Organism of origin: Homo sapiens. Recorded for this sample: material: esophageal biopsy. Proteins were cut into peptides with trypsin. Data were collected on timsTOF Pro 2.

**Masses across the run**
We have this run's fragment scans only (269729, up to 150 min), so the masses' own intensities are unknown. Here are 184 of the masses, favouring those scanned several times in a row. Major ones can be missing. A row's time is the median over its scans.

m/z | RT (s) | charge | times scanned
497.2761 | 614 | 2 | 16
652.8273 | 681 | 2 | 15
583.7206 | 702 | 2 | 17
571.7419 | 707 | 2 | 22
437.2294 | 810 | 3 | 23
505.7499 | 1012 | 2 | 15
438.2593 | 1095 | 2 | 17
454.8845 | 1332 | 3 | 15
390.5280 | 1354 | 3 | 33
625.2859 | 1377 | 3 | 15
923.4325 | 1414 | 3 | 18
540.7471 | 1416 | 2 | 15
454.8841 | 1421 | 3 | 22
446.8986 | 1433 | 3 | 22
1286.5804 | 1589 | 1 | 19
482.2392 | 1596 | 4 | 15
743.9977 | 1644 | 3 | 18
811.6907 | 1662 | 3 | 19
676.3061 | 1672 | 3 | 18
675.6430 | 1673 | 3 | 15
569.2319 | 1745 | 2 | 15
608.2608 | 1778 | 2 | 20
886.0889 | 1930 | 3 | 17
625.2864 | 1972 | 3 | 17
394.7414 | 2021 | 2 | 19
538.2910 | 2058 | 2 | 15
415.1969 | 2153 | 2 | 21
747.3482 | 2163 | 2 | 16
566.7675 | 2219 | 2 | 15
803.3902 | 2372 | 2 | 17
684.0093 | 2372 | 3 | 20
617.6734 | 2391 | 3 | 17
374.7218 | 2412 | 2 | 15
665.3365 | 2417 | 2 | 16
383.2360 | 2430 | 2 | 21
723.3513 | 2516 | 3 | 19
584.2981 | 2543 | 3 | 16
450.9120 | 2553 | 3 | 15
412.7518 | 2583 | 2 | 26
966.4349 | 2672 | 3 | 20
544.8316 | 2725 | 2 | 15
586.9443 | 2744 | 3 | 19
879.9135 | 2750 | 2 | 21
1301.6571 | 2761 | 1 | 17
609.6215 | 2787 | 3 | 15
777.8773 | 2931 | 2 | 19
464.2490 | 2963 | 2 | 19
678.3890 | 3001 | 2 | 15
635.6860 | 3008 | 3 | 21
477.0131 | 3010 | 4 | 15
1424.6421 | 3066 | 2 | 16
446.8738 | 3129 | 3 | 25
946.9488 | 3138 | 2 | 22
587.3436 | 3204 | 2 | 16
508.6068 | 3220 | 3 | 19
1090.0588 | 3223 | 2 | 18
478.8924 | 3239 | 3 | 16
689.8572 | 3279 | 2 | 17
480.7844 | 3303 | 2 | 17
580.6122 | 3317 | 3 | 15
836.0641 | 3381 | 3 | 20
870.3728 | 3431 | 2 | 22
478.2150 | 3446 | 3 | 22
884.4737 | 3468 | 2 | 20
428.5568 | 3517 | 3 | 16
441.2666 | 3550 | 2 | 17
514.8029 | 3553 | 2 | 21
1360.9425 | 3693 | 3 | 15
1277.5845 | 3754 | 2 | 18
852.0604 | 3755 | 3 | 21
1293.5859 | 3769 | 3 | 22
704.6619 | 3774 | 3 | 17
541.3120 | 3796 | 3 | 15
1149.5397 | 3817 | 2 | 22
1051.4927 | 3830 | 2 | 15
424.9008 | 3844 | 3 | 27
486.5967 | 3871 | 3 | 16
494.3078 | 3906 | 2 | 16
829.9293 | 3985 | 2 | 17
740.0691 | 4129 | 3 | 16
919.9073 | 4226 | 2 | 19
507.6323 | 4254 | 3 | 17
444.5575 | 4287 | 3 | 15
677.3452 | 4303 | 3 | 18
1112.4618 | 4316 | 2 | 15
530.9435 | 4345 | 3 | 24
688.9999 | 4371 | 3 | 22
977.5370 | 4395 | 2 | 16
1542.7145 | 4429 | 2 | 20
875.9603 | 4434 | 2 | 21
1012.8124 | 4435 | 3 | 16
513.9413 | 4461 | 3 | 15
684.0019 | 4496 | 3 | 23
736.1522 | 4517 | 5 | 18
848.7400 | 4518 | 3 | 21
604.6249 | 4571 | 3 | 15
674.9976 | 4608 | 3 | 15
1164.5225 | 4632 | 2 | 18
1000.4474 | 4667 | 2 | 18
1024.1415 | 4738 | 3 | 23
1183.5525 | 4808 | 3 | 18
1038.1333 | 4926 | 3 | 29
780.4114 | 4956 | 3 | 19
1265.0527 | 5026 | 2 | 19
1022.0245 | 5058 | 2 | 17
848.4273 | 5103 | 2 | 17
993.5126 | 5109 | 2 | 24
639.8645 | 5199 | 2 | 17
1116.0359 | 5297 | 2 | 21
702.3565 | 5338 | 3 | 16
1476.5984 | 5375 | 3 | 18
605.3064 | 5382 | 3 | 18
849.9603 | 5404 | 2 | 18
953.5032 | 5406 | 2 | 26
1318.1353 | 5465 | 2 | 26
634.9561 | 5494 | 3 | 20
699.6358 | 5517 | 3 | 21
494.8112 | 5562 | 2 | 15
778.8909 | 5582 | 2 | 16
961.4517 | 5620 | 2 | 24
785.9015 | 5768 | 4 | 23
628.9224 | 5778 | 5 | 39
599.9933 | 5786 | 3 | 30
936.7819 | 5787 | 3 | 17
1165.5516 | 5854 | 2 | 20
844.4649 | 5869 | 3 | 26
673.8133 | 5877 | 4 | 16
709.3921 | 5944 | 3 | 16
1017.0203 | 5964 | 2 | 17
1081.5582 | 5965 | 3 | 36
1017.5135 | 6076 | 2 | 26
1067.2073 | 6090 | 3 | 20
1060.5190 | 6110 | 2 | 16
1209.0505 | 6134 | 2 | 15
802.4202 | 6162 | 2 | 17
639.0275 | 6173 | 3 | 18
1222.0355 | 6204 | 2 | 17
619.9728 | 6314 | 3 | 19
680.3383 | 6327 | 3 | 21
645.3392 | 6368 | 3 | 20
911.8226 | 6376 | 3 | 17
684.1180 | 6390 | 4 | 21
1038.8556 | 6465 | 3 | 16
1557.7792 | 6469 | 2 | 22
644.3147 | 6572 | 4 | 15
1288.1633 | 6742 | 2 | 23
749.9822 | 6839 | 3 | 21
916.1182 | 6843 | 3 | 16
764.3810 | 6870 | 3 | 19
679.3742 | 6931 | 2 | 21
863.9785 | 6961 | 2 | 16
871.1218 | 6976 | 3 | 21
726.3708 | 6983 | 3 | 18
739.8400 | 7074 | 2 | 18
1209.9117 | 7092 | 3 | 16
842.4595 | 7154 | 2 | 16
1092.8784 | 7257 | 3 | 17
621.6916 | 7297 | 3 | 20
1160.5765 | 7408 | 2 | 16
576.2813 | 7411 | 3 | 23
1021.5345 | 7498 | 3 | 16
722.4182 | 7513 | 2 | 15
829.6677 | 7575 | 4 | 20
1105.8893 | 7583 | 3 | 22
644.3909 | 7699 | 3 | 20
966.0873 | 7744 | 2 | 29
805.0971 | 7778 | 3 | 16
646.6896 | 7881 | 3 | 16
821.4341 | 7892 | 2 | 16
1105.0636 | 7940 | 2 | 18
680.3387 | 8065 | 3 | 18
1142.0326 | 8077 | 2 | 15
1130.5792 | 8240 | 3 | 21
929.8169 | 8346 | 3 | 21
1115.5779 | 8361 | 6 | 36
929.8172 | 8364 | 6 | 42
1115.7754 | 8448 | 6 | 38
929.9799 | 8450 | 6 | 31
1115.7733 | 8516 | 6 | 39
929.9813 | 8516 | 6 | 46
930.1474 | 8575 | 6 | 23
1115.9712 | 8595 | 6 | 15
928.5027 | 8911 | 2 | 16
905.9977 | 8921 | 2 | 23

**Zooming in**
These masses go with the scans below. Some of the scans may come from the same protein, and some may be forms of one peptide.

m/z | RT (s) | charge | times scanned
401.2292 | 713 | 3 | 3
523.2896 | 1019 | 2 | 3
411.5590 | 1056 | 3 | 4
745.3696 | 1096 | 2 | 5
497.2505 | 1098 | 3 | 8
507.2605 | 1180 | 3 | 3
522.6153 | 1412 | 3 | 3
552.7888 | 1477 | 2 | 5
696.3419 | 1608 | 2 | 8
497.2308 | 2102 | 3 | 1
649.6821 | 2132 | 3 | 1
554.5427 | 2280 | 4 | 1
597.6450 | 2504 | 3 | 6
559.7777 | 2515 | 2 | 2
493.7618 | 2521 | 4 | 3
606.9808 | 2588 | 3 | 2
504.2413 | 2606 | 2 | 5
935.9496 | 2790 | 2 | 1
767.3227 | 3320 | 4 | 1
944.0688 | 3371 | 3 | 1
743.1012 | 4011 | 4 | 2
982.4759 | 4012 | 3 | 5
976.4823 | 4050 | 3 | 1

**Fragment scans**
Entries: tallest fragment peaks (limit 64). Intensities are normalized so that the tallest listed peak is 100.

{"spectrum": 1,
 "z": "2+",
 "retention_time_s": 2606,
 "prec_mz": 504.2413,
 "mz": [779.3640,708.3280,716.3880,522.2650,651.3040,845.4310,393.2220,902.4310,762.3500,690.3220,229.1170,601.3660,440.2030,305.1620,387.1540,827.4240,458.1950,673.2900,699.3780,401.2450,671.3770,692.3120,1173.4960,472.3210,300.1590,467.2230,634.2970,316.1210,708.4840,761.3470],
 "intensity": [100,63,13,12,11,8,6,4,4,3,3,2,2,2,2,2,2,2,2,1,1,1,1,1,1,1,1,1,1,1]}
Top candidate: DLAGEEAFR
Match probability: 0.99
Could also be: nothing close
Source protein: Zinc finger protein 185 (ZNF185, O15231)
Ion assignments: 229.1170 = b(2) | 305.1620 = y(2)-NH3 | 393.2220 = y(3) | 522.2650 = y(4) | 651.3040 = y(5) | 690.3220 = y(6)-H2O | 708.3280 = y(6) | 761.3470 = y(7)-H2O | 779.3640 = y(7)

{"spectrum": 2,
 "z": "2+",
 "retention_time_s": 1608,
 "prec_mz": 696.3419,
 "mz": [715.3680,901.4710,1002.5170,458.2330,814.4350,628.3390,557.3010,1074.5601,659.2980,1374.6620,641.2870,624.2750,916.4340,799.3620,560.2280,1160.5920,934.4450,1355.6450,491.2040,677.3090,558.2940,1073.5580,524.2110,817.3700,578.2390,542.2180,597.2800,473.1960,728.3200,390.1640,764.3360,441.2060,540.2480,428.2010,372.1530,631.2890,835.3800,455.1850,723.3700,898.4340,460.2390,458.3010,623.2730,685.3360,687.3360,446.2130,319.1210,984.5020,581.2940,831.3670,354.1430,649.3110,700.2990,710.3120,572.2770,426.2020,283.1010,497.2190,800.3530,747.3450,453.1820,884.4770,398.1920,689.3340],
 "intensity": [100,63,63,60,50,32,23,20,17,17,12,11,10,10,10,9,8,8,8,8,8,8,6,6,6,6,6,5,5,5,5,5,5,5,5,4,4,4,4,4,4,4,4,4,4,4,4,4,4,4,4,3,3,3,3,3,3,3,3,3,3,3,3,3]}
Top candidate: GSSSATSVSAVPADR
Match probability: 0.99
Could also be: nothing close
Source protein: Zinc finger protein 185 (ZNF185, O15231)
Ion assignments: 319.1210 = b(4) | 372.1530 = b(5)-H2O | 390.1640 = b(5) | 441.2060 = y(4)-NH3 | 458.2330 = y(4) | 473.1960 = b(6)-H2O | 491.2040 = b(6) | 557.3010 = y(5) | 560.2280 = b(7)-H2O | 572.2770 = y(12)-NH3++ | 578.2390 = b(7) | 628.3390 = y(6) | 649.3110 = a(8) | 659.2980 = b(8)-H2O | 677.3090 = b(8) | 687.3360 = p-H2O++ | 715.3680 = y(7) | 764.3360 = b(9) | 814.4350 = y(8) | 817.3700 = b(10)-H2O | 835.3800 = b(10) | 901.4710 = y(9) | 916.4340 = b(11)-H2O | 934.4450 = b(11) | 984.5020 = y(10)-H2O | 1002.5170 = y(10) | 1073.5580 = y(11) | 1160.5920 = y(12)

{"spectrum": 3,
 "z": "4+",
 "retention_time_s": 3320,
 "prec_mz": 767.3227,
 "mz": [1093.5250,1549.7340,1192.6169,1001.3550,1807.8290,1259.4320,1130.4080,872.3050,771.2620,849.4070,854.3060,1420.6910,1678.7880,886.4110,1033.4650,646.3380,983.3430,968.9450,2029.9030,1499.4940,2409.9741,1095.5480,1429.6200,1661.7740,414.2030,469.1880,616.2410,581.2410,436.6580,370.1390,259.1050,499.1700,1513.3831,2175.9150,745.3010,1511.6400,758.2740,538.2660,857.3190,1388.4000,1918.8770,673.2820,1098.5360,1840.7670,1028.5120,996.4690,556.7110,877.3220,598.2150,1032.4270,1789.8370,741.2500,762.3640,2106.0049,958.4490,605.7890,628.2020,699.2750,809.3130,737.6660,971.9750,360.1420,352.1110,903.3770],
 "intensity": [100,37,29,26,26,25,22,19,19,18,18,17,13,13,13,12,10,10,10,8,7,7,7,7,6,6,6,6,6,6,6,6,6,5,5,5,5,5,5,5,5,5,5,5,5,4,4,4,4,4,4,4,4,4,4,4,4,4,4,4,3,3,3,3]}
Top candidate: RSS(+79.97)TSGDTEEEEEEEVVPFSSDEQKR
Match probability: 0.30
Could also be: RS(+79.97)STSGDTEEEEEEEVVPFSSDEQKR (0.25); RSSTS(+79.97)GDTEEEEEEEVVPFSSDEQKR (0.25); RSST(+79.97)SGDTEEEEEEEVVPFSSDEQKR (0.15)
Same sequence; the site is what is uncertain.
Source protein: Zinc finger protein 185 (ZNF185, O15231)
Ion assignments (top candidate): 360.1420 = internal TEE | 414.2030 = b(4)-H3PO4 | 436.6580 = b(8)++ | 538.2660 = y(9)-H2O++ | 581.2410 = b(11)-H3PO4++ | 646.3380 = y(11)++ | 673.2820 = b(7)-H3PO4 | 762.3640 = y(6) | 771.2620 = b(7) | 849.4070 = y(7) | 854.3060 = b(8)-H2O | 872.3050 = b(8) | 903.3770 = b(9)-H3PO4 | 968.9450 = y(16)++ | 983.3430 = b(9)-H2O | 996.4690 = y(8) | 1001.3550 = b(9) | 1032.4270 = b(10)-H3PO4 | 1033.4650 = y(17)++ | 1093.5250 = y(9) | 1130.4080 = b(10) | 1192.6169 = y(10) | 1259.4320 = b(11) | 1420.6910 = y(12) | 1499.4940 = b(13)-H2O | 1549.7340 = y(13) | 1661.7740 = y(14)-NH3 | 1678.7880 = y(14) | 1789.8370 = y(15)-H2O | 1807.8290 = y(15) | 1918.8770 = y(16)-H2O

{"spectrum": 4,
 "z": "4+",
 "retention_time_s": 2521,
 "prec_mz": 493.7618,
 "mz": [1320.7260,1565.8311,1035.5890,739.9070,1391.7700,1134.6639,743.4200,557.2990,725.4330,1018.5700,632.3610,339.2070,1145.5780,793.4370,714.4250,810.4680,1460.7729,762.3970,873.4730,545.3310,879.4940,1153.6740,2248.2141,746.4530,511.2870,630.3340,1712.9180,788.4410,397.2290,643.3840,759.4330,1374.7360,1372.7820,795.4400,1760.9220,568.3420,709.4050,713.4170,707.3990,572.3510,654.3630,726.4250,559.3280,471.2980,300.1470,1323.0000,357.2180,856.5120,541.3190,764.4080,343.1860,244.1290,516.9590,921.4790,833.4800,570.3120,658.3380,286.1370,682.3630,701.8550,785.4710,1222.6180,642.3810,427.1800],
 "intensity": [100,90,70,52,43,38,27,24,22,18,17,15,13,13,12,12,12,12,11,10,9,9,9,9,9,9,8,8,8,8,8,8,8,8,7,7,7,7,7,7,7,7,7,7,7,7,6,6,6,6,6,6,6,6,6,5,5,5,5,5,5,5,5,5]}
Top candidate: ATSFSSAGEVPKPRPPSTR
Match probability: 0.99
Could also be: nothing close
Source protein: Zinc finger protein 185 (ZNF185, O15231)
Ion assignments: 286.1370 = internal GEV | 557.2990 = y(5) | 559.3280 = y(10)-NH3++ | 632.3610 = y(11)++ | 713.4170 = y(6) | 739.9070 = y(14)++ | 793.4370 = y(7)-NH3 | 810.4680 = y(7) | 1018.5700 = y(9)-NH3 | 1035.5890 = y(9) | 1134.6639 = y(10) | 1320.7260 = y(12) | 1374.7360 = y(13)-NH3 | 1391.7700 = y(13) | 1460.7729 = y(14)-H2O | 1565.8311 = y(15) | 1712.9180 = y(16)

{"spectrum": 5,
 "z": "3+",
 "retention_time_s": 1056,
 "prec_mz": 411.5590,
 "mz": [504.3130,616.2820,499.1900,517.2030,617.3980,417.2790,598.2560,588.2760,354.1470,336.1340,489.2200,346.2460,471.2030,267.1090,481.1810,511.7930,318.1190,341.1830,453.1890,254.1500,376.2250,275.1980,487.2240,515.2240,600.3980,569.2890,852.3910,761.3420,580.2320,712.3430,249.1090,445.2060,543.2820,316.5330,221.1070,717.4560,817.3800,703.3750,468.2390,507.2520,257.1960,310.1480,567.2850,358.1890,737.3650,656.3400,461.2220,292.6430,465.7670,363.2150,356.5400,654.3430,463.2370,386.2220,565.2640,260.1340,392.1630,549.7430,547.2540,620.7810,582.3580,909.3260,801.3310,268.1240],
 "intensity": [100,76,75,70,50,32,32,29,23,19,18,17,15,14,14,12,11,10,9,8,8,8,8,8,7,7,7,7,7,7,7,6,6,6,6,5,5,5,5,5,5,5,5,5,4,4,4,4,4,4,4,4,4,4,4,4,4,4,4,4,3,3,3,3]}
Top candidate: EHSYVLSAAKK
Match probability: 0.99
Could also be: nothing close
Source protein: Zinc finger protein 185 (ZNF185, O15231)
Ion assignments: 257.1960 = y(2)-H2O | 267.1090 = b(2) | 336.1340 = b(3)-H2O | 346.2460 = y(3) | 354.1470 = b(3) | 376.2250 = internal YVL | 417.2790 = y(4) | 499.1900 = b(4)-H2O | 504.3130 = y(5) | 517.2030 = b(4) | 588.2760 = a(5) | 598.2560 = b(5)-H2O | 616.2820 = b(5) | 617.3980 = y(6)

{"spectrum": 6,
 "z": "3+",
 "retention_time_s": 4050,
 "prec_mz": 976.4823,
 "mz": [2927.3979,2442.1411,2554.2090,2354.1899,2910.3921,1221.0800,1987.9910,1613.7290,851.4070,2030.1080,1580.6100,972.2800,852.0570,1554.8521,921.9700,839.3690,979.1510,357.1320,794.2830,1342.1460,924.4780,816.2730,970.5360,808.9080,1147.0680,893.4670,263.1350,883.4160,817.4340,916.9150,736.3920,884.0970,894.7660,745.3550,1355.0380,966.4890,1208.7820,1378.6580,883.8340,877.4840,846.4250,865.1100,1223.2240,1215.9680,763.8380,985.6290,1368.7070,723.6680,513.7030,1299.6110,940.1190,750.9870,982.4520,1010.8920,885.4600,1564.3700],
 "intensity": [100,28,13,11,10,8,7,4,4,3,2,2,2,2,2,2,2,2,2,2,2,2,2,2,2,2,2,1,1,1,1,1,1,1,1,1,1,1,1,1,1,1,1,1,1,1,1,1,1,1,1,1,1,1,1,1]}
Top candidate: SSAQLSD(-18.01)GNVGSGATGSRPEGLAAVDIGSER
Match probability: 0.15
Could also be: SSAQLS(-18.01)DGNVGSGATGSRPEGLAAVDIGSER (0.10); SSAQLSDGNVGS(-18.01)GATGSRPEGLAAVDIGSER (0.10)
Same sequence; the site is what is uncertain.
Source protein: Zinc finger protein 185 (ZNF185, O15231), if the peptide is right
Ion assignments (top candidate): 357.1320 = b(4)-NH3 | 846.4250 = y(8) | 893.4670 = y(18)++ | 894.7660 = y(28)+++ | 921.9700 = y(19)++ | 1221.0800 = y(26)++ | 2554.2090 = y(27) | 2927.3979 = p

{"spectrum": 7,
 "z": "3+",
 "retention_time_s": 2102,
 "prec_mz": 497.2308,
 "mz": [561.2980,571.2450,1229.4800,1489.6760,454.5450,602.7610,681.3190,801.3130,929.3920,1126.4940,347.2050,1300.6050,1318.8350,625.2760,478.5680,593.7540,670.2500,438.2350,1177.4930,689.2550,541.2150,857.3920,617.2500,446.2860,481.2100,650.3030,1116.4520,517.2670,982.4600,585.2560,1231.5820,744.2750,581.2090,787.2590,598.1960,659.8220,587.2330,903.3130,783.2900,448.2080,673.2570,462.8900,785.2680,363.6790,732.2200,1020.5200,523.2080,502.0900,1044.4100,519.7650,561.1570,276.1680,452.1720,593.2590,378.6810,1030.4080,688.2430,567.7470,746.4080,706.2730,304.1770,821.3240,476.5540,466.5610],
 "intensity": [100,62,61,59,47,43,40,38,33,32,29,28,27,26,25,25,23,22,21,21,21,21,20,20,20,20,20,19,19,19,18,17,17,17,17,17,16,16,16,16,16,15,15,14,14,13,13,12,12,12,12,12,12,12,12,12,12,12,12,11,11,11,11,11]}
Top candidate: GALADYEGKDVATR plus an aluminium ion in place of three protons (+23.958 Da), site not determined
Match probability: 0.90
Could also be: nothing close
Source protein: Zinc finger protein 185 (ZNF185, O15231)
Ion assignments: 276.1680 = y(2) | 347.2050 = y(3) | 438.2350 = y(8)++ | 452.1720 = b(5) | 454.5450 = y(12)+++ | 519.7650 = y(9)++ | 561.2980 = y(5) | 681.3190 = y(12)++ | 744.2750 = b(7) | 746.4080 = y(7) | 783.2900 = b(8)-H2O | 801.3130 = b(8) | 929.3920 = b(9) | 1020.5200 = y(9)-H2O | 1044.4100 = b(10) | 1177.4930 = y(10)

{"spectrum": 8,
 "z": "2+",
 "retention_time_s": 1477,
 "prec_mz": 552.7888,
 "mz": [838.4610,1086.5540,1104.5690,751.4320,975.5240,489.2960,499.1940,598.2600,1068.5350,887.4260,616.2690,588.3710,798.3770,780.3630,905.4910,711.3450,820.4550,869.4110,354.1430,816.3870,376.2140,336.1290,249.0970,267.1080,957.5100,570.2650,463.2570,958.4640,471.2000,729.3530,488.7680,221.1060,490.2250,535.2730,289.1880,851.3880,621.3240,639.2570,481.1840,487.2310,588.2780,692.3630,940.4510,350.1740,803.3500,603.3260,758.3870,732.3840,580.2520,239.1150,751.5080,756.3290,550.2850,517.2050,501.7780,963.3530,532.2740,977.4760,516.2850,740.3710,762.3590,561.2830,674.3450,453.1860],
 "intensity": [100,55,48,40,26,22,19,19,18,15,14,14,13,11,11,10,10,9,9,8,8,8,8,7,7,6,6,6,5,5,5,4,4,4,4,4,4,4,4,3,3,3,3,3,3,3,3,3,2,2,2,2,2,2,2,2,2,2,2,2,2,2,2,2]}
Against scan 5, the neutral mass is about 128.09 Da lighter. The peaks in common include that scan's b(2), b(3), b(4) and b(5). Moved by the same mass: that scan's y(4) to 289.1880 (y(3) here), y(5) to 376.2140 (y(4) here), y(6) to 489.2960 (y(5) here).
Top candidate: EHSYVLSAAK
Match probability: 0.99
Could also be: nothing close
Source protein: Zinc finger protein 185 (ZNF185, O15231)
Ion assignments: 239.1150 = a(2) | 249.0970 = b(2)-H2O | 267.1080 = b(2) | 289.1880 = y(3) | 336.1290 = b(3)-H2O | 354.1430 = b(3) | 376.2140 = y(4) | 463.2570 = internal SYVL | 487.2310 = internal HSYV | 489.2960 = y(5) | 499.1940 = b(4)-H2O | 517.2050 = b(4) | 588.2780 = a(5) | 588.3710 = y(6) | 598.2600 = b(5)-H2O | 616.2690 = b(5) | 711.3450 = b(6)-H2O | 729.3530 = b(6) | 751.4320 = y(7) | 798.3770 = b(7)-H2O | 816.3870 = b(7) | 820.4550 = y(8)-H2O | 838.4610 = y(8) | 869.4110 = b(8)-H2O | 887.4260 = b(8) | 940.4510 = b(9)-H2O | 957.5100 = y(9)-H2O | 958.4640 = b(9) | 975.5240 = y(9) | 1104.5690 = p

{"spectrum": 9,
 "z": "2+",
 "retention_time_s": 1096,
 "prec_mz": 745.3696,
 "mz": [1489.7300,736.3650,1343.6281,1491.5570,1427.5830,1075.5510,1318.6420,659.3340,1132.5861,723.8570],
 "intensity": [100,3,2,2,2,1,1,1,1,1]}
Top candidate: TANAGPPRPSSSGYK
Match probability: 0.90
Could also be: nothing close
Source protein: Zinc finger protein 185 (ZNF185, O15231)
Ion assignments: 659.3340 = y(13)++ | 736.3650 = p-H2O++ | 1075.5510 = y(10) | 1132.5861 = y(11) | 1343.6281 = b(14) | 1489.7300 = p

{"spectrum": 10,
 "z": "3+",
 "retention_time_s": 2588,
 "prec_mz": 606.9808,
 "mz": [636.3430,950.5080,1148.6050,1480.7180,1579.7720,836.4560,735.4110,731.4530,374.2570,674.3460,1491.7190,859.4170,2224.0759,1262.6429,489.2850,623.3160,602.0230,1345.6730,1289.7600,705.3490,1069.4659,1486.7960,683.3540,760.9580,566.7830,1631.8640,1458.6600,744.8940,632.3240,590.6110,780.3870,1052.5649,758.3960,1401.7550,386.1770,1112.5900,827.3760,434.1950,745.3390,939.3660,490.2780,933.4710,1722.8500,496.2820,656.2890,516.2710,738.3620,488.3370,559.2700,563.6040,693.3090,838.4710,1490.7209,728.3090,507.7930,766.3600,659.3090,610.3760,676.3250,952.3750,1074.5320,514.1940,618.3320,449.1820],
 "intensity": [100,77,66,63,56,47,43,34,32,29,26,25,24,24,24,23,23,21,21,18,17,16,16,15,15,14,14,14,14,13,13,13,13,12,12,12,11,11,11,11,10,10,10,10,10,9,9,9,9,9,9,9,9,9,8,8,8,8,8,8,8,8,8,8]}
Top candidate: STGSPTQETQAPFIAKR
Match probability: 0.90
Could also be: nothing close
Source protein: a variant or close relative of Zinc finger protein 185 (ZNF185, O15231)
Ion assignments: 374.2570 = y(3) | 507.7930 = y(9)-NH3++ | 636.3430 = y(11)-NH3++ | 659.3090 = b(7) | 731.4530 = y(6) | 1486.7960 = y(13)
Probable second peptide in the scan: NQVAM(+15.99)NPTNTVFDAKR, 3+, precursor 607.97. Ions: 735.4110 = y(6) | 950.5080 = y(8) | 1148.6050 = y(10) | 1262.6429 = y(11) | 1480.7180 = y(13)

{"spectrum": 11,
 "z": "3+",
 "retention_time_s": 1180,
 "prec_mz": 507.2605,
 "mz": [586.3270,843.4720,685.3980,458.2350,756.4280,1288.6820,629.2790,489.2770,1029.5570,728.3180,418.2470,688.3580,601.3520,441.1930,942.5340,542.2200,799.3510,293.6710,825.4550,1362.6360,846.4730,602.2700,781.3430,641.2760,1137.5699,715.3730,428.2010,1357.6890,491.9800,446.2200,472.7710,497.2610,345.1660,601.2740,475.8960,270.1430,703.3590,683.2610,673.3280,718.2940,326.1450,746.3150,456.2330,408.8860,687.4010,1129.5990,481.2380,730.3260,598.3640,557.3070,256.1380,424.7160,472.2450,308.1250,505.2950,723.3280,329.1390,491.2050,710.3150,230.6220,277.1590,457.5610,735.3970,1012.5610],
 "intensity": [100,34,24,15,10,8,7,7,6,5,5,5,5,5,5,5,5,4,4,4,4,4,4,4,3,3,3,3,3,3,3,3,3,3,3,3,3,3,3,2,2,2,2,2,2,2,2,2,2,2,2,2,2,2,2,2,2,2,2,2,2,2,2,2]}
Relative to scan 2, this peptide measures about 128.09 Da heavier. Recurring here: that scan's b(6). Moved by the same mass: that scan's y(4) to 586.3270 (y(5) here), y(5) to 685.3980 (y(6) here), y(6) to 756.4280 (y(7) here), y(7) to 843.4720 (y(8) here), y(8) to 942.5340 (y(9) here).
Top candidate: GSSSATSVSAVPADRK
Match probability: 0.99
Could also be: nothing close
Source protein: Zinc finger protein 185 (ZNF185, O15231)
Ion assignments: 293.6710 = y(5)++ | 418.2470 = y(3) | 472.2450 = y(4)-NH3 | 489.2770 = y(4) | 491.2050 = b(6) | 557.3070 = y(11)-NH3++ | 586.3270 = y(5) | 685.3980 = y(6) | 688.3580 = y(14)++ | 756.4280 = y(7) | 825.4550 = y(8)-H2O | 843.4720 = y(8) | 942.5340 = y(9) | 1012.5610 = y(10)-NH3 | 1029.5570 = y(10) | 1288.6820 = y(13) | 1357.6890 = y(14)-H2O

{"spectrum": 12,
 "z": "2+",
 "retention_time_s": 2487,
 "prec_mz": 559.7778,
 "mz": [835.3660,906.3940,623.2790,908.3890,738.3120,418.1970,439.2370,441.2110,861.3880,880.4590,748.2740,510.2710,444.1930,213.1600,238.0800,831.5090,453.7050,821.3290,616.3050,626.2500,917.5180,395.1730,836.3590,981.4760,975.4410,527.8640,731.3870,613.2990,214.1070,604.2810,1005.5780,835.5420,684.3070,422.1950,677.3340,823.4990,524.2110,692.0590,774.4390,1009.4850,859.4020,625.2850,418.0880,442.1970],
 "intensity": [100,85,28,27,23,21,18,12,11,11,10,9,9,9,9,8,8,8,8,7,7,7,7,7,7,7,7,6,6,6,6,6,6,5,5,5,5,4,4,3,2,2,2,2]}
Top candidate: LVAPDVEGM(+31.99)R
Match probability: 0.85
Could also be: nothing close
Source protein: Zinc finger protein 185 (ZNF185, O15231)
Ion assignments: 213.1600 = b(2) | 395.1730 = y(3) | 453.7050 = y(8)++ | 524.2110 = y(4) | 623.2790 = y(5) | 738.3120 = y(6) | 835.3660 = y(7) | 906.3940 = y(8)

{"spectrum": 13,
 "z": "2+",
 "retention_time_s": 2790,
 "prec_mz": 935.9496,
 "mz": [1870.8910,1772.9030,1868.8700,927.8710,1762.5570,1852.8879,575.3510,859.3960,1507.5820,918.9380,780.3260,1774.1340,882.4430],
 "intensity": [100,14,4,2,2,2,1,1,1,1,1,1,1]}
Top candidate: KSTGS(+79.97)PTQETQAPFIAK
Match probability: 0.30
Could also be: KSTGSPTQET(+79.97)QAPFIAK (0.10); KS(+79.97)TGSPTQETQAPFIAK (0.05); KSTGSPT(+79.97)QETQAPFIAK (0.05)
Same sequence; the site is what is uncertain.
Source protein: a variant or close relative of Zinc finger protein 185 (ZNF185, O15231), if the peptide is right
Ion assignments (top candidate): 575.3510 = y(5) | 1870.8910 = p

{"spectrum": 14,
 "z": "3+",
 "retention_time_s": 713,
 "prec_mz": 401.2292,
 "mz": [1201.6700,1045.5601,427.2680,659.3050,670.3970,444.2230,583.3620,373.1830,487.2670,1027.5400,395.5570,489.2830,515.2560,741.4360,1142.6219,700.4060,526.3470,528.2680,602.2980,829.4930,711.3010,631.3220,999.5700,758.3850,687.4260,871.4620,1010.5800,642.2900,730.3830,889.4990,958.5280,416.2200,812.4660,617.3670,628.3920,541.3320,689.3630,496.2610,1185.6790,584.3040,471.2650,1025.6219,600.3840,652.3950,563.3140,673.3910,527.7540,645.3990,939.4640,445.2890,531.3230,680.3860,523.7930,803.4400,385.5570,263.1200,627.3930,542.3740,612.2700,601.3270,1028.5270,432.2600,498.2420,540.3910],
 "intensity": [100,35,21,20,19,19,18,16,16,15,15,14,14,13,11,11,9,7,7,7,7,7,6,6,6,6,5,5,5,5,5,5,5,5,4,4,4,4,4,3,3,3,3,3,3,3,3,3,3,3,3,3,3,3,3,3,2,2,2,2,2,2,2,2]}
Top candidate: RSEAASGVLRR
Match probability: 0.99
Could also be: nothing close
Source protein: Zinc finger protein 185 (ZNF185, O15231)
Ion assignments: 373.1830 = b(3) | 395.5570 = p-NH3+++ | 444.2230 = b(4) | 471.2650 = y(9)-NH3++ | 515.2560 = b(5) | 526.3470 = y(4)-NH3 | 583.3620 = y(5)-NH3 | 600.3840 = y(5) | 602.2980 = b(6) | 642.2900 = b(7)-NH3 | 659.3050 = b(7) | 670.3970 = y(6)-NH3 | 687.4260 = y(6) | 730.3830 = a(8) | 741.4360 = y(7)-NH3 | 758.3850 = b(8) | 812.4660 = y(8)-NH3 | 829.4930 = y(8) | 871.4620 = b(9) | 958.5280 = y(9) | 1045.5601 = y(10) | 1201.6700 = p

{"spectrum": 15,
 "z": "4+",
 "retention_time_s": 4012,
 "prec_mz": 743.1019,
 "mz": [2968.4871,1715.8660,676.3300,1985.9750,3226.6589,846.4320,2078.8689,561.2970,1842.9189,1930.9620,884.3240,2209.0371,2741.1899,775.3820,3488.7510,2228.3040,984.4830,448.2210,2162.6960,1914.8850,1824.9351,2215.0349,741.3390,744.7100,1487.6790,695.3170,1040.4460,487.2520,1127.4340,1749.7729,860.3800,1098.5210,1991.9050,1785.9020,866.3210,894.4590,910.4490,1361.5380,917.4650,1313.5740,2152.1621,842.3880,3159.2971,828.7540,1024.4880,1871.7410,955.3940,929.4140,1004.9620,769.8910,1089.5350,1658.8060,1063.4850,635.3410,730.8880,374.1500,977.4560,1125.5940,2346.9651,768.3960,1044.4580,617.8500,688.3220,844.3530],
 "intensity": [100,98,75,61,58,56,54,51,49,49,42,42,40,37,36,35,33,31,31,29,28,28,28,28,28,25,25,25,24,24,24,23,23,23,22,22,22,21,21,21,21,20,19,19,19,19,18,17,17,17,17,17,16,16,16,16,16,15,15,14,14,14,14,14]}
Top candidate: unidentified

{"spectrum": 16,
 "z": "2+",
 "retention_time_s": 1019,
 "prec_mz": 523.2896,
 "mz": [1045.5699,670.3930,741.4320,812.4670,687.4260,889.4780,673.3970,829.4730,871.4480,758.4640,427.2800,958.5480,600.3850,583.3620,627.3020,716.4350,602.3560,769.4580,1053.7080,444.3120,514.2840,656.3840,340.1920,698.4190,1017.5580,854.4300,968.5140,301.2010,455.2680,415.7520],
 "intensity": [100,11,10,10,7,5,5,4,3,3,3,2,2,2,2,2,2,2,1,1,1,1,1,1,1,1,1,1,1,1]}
Relative to scan 14, this peptide measures about 156.10 Da lighter. Recurring here: scan 14's y(5), y(6) and y(9).
Top candidate: SEAASGVLRR
Match probability: 0.99
Could also be: nothing close
Source protein: Zinc finger protein 185 (ZNF185, O15231)
Ion assignments: 427.2800 = y(3)-NH3 | 444.3120 = y(3) | 514.2840 = p-H2O++ | 583.3620 = y(5)-NH3 | 600.3850 = y(5) | 670.3930 = y(6)-NH3 | 687.4260 = y(6) | 741.4320 = y(7)-NH3 | 758.4640 = y(7) | 812.4670 = y(8)-NH3 | 854.4300 = b(9)-NH3 | 871.4480 = b(9) | 958.5480 = y(9) | 1045.5699 = p

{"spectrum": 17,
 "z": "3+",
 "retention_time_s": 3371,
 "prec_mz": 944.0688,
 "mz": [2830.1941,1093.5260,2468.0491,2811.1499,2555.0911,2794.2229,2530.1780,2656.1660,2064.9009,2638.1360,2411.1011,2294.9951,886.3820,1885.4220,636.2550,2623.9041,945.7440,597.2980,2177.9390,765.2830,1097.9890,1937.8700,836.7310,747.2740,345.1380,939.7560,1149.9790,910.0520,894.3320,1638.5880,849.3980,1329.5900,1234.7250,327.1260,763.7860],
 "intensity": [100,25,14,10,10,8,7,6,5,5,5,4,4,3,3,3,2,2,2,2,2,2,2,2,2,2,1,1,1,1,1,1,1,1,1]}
Top candidate: SSTSGDTEEEEEEEVVPFSSDEQKR
Match probability: 0.90
Could also be: nothing close
Source protein: Zinc finger protein 185 (ZNF185, O15231)
Ion assignments: 345.1380 = b(4)-H2O | 636.2550 = b(7) | 747.2740 = b(8)-H2O | 765.2830 = b(8) | 849.3980 = y(7) | 894.3320 = b(9) | 1093.5260 = y(9) | 1097.9890 = y(18)++ | 1638.5880 = b(15) | 2177.9390 = y(18)-NH3 | 2468.0491 = y(21) | 2555.0911 = y(22) | 2638.1360 = y(23)-H2O | 2656.1660 = y(23) | 2830.1941 = p

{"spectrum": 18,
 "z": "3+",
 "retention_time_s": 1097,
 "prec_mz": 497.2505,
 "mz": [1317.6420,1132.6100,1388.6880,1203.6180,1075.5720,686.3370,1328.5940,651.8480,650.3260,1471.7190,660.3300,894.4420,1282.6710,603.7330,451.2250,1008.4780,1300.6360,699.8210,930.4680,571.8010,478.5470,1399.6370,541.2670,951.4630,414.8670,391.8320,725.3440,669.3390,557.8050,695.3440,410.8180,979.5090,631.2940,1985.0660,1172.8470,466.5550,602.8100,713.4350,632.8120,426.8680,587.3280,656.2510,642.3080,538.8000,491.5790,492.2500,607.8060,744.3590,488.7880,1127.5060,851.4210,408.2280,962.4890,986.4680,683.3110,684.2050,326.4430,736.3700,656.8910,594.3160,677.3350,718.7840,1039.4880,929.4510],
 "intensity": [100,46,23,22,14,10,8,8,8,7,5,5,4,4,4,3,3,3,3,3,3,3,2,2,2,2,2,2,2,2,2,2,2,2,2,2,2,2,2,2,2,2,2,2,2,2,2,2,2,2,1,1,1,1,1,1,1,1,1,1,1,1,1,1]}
Top candidate: TANAGPPRPSSSGYK
Match probability: 0.90
Could also be: nothing close
Source protein: Zinc finger protein 185 (ZNF185, O15231)
Ion assignments: 491.5790 = p-NH3+++ | 541.2670 = y(5) | 650.3260 = y(13)-H2O++ | 686.3370 = y(14)-NH3++ | 725.3440 = y(7) | 1075.5720 = y(10) | 1203.6180 = y(12) | 1300.6360 = y(13)-NH3 | 1317.6420 = y(13) | 1388.6880 = y(14)

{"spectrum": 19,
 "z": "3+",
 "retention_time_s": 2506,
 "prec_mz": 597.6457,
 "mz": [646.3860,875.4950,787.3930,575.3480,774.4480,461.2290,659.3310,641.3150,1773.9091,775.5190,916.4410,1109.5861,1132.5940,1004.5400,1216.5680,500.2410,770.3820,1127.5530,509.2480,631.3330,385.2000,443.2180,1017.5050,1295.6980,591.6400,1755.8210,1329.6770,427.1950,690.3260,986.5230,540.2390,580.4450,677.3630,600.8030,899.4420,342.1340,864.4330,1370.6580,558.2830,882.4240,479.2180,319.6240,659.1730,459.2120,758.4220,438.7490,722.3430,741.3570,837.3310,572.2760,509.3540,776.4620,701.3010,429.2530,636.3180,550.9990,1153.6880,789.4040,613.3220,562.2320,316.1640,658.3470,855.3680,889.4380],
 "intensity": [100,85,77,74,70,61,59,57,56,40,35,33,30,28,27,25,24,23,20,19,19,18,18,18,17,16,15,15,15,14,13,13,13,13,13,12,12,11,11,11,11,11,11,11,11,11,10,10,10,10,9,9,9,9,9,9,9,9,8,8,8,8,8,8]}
Top candidate: KSTGSPTQETQAPFIAK
Match probability: 0.99
Could also be: nothing close
Source protein: a variant or close relative of Zinc finger protein 185 (ZNF185, O15231)
Ion assignments: 316.1640 = internal APF | 385.2000 = b(8)-H2O++ | 429.2530 = y(8)-H2O++ | 443.2180 = b(5)-H2O | 461.2290 = b(5) | 500.2410 = b(10)-H2O++ | 509.2480 = b(10)++ | 558.2830 = b(6) | 575.3480 = y(5) | 591.6400 = p-H2O+++ | 641.3150 = b(7)-H2O | 646.3860 = y(6) | 659.3310 = b(7) | 722.3430 = b(14)-NH3++ | 770.3820 = b(8)-NH3 | 774.4480 = y(7) | 787.3930 = b(8) | 875.4950 = y(8) | 916.4410 = b(9) | 986.5230 = y(9)-H2O | 1004.5400 = y(9) | 1017.5050 = b(10) | 1127.5530 = b(11)-H2O | 1132.5940 = y(10) | 1216.5680 = b(12)

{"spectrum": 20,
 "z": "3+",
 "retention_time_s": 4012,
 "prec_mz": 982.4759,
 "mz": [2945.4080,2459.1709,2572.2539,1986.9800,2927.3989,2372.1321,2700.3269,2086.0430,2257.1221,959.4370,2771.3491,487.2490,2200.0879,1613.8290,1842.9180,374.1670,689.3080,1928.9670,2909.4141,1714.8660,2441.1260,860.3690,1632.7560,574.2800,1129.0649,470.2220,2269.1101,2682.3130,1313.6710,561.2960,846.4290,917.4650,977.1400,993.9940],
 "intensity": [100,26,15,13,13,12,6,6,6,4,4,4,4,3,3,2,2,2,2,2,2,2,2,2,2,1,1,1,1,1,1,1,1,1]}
Top candidate: SSAQLSDGNVGSGATGSRPEGLAAVDIGSER
Match probability: 0.99
Could also be: nothing close
Source protein: Zinc finger protein 185 (ZNF185, O15231)
Ion assignments: 374.1670 = b(4) | 470.2220 = b(5)-NH3 | 487.2490 = b(5) | 561.2960 = y(5) | 574.2800 = b(6) | 689.3080 = b(7) | 846.4290 = y(8) | 860.3690 = b(9) | 917.4650 = y(9) | 959.4370 = b(10) | 993.9940 = y(21)++ | 1129.0649 = y(24)++ | 1313.6710 = y(13) | 1613.8290 = y(16) | 1632.7560 = b(18) | 1714.8660 = y(17) | 1842.9180 = y(19) | 1986.9800 = y(21) | 2086.0430 = y(22) | 2200.0879 = y(23) | 2257.1221 = y(24) | 2372.1321 = y(25) | 2441.1260 = y(26)-H2O | 2459.1709 = y(26) | 2572.2539 = y(27) | 2682.3130 = y(28)-H2O | 2700.3269 = y(28) | 2945.4080 = p

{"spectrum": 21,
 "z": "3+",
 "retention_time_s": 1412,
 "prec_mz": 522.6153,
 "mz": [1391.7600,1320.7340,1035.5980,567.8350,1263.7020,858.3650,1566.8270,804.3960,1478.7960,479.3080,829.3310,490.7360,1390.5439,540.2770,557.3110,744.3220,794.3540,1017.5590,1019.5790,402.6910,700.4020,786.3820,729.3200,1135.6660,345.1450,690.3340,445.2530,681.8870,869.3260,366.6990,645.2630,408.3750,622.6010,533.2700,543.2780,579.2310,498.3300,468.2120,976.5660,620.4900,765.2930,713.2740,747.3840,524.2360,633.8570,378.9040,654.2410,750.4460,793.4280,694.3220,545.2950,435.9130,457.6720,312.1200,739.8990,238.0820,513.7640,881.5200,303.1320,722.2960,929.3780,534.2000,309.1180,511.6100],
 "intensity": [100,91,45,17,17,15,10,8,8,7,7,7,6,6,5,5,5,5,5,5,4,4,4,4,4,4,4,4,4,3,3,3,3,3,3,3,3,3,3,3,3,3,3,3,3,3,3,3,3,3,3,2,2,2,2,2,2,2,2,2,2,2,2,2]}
Relative to scan 4, the neutral mass is about 406.19 Da lighter. Shared peaks include scan 4's y(5), y(9), y(12), y(13) and y(14)++.
Top candidate: SSAGEVPKPRPPSTR
Match probability: 0.98
Could also be: nothing close
Source protein: Zinc finger protein 185 (ZNF185, O15231)
Ion assignments: 303.1320 = b(4) | 479.3080 = internal PKPR | 540.2770 = y(5)-NH3 | 545.2950 = b(11)-NH3++ | 557.3110 = y(5) | 567.8350 = y(10)++ | 739.8990 = y(14)++ | 793.4280 = y(7)-NH3 | 1035.5980 = y(9) | 1263.7020 = y(11) | 1320.7340 = y(12) | 1391.7600 = y(13) | 1478.7960 = y(14)

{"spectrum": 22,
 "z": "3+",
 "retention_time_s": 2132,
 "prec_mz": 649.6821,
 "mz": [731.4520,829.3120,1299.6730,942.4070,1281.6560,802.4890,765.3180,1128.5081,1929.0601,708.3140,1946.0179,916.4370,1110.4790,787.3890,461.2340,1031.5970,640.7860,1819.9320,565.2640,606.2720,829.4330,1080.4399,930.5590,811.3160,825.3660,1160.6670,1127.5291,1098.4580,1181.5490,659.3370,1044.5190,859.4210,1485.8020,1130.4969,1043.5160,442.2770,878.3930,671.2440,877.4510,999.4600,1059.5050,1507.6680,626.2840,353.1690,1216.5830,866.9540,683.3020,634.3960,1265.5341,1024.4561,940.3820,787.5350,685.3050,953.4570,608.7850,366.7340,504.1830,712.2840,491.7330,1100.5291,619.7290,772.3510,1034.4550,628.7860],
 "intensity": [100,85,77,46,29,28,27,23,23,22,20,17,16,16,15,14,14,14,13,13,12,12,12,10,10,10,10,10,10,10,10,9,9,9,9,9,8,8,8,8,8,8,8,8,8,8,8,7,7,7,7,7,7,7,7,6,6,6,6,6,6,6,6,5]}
Against scan 19, this peptide measures about 156.11 Da heavier. The peaks in common include scan 19's b(5), b(7), b(8), b(9) and b(12). Shifted by that mass: that scan's y(5) to 731.4520 (y(6) here), y(6) to 802.4890 (y(7) here), y(7) to 930.5590 (y(8) here), y(8) to 1031.5970 (y(9) here).
Top candidate: KSTGSPTQETQAPFIAKR
Match probability: 0.90
Could also be: nothing close
Source protein: a variant or close relative of Zinc finger protein 185 (ZNF185, O15231)
Ion assignments: 461.2340 = b(5) | 608.7850 = b(12)++ | 634.3960 = y(5) | 659.3370 = b(7) | 731.4520 = y(6) | 787.3890 = b(8) | 802.4890 = y(7) | 916.4370 = b(9) | 930.5590 = y(8) | 999.4600 = b(10)-H2O | 1031.5970 = y(9) | 1127.5291 = b(11)-H2O | 1128.5081 = b(11)-NH3 | 1216.5830 = b(12)

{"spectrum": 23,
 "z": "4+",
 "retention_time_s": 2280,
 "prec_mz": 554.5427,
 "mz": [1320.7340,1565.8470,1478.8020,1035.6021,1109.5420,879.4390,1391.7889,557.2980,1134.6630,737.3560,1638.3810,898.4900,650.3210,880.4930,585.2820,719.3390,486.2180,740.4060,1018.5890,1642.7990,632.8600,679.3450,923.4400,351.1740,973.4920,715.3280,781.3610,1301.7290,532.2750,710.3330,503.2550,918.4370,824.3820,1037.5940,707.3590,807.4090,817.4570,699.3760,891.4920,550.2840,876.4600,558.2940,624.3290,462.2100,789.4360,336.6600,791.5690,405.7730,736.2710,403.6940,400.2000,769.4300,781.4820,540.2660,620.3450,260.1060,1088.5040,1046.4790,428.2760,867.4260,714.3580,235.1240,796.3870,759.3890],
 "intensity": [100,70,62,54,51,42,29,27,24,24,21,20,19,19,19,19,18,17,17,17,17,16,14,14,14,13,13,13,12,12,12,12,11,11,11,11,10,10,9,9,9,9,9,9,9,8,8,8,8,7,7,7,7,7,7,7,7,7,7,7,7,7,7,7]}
Against scan 4, the neutral mass is about 243.12 Da heavier. Recurring here: that scan's y(5), y(9), y(10), y(12), y(13) and y(15).
Top candidate: SRATSFSSAGEVPKPRPPSTR
Match probability: 0.90
Could also be: nothing close
Source protein: Zinc finger protein 185 (ZNF185, O15231)
Ion assignments: 403.6940 = b(8)-H2O++ | 503.2550 = b(5) | 550.2840 = p-NH3++++ | 557.2980 = y(5) | 650.3210 = b(6) | 719.3390 = b(7)-H2O | 737.3560 = b(7) | 796.3870 = a(8) | 824.3820 = b(8) | 1018.5890 = y(9)-NH3 | 1035.6021 = y(9) | 1134.6630 = y(10) | 1320.7340 = y(12) | 1391.7889 = y(13) | 1478.8020 = y(14) | 1565.8470 = y(15)

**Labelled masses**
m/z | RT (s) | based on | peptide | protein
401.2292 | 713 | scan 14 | RSEAASGVLRR | ZNF185
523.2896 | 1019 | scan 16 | SEAASGVLRR | ZNF185
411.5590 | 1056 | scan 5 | EHSYVLSAAKK | ZNF185
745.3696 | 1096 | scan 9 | TANAGPPRPSSSGYK | ZNF185
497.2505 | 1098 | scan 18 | TANAGPPRPSSSGYK | ZNF185
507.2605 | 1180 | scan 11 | GSSSATSVSAVPADRK | ZNF185
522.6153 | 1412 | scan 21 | SSAGEVPKPRPPSTR | ZNF185
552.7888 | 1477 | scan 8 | EHSYVLSAAK | ZNF185
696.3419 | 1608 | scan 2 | GSSSATSVSAVPADR | ZNF185
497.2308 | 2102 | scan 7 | GALADYEGKDVATR plus an aluminium ion in place of three protons (+23.958 Da), site not determined | ZNF185
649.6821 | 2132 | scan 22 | KSTGSPTQETQAPFIAKR | a variant or close relative of ZNF185
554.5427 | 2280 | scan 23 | SRATSFSSAGEVPKPRPPSTR | ZNF185
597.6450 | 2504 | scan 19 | KSTGSPTQETQAPFIAK | a variant or close relative of ZNF185
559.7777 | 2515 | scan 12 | LVAPDVEGM(+31.99)R | ZNF185
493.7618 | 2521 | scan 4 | ATSFSSAGEVPKPRPPSTR | ZNF185
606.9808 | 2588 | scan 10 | STGSPTQETQAPFIAKR | a variant or close relative of ZNF185
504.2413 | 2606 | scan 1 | DLAGEEAFR | ZNF185
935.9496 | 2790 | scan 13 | KSTGS(+79.97)PTQETQAPFIAK (only a guess) | a variant or close relative of ZNF185, if the peptide is right
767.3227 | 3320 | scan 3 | RSS(+79.97)TSGDTEEEEEEEVVPFSSDEQKR (site uncertain) | ZNF185
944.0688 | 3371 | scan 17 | SSTSGDTEEEEEEEVVPFSSDEQKR | ZNF185
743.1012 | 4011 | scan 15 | unassigned | -
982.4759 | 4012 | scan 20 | SSAQLSDGNVGSGATGSRPEGLAAVDIGSER | ZNF185
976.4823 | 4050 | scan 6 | SSAQLSD(-18.01)GNVGSGATGSRPEGLAAVDIGSER (only a guess) | ZNF185, if the peptide is right

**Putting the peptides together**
- Scans 1, 2, 3, 4, 5, 7, 8, 9, 10, 11, 12, 14, 16, 17, 18, 19, 20, 21, 22 and 23: 19 peptides of Zinc finger protein 185 (ZNF185, O15231) or of its close relatives. Scans 6 and 13 may belong here too.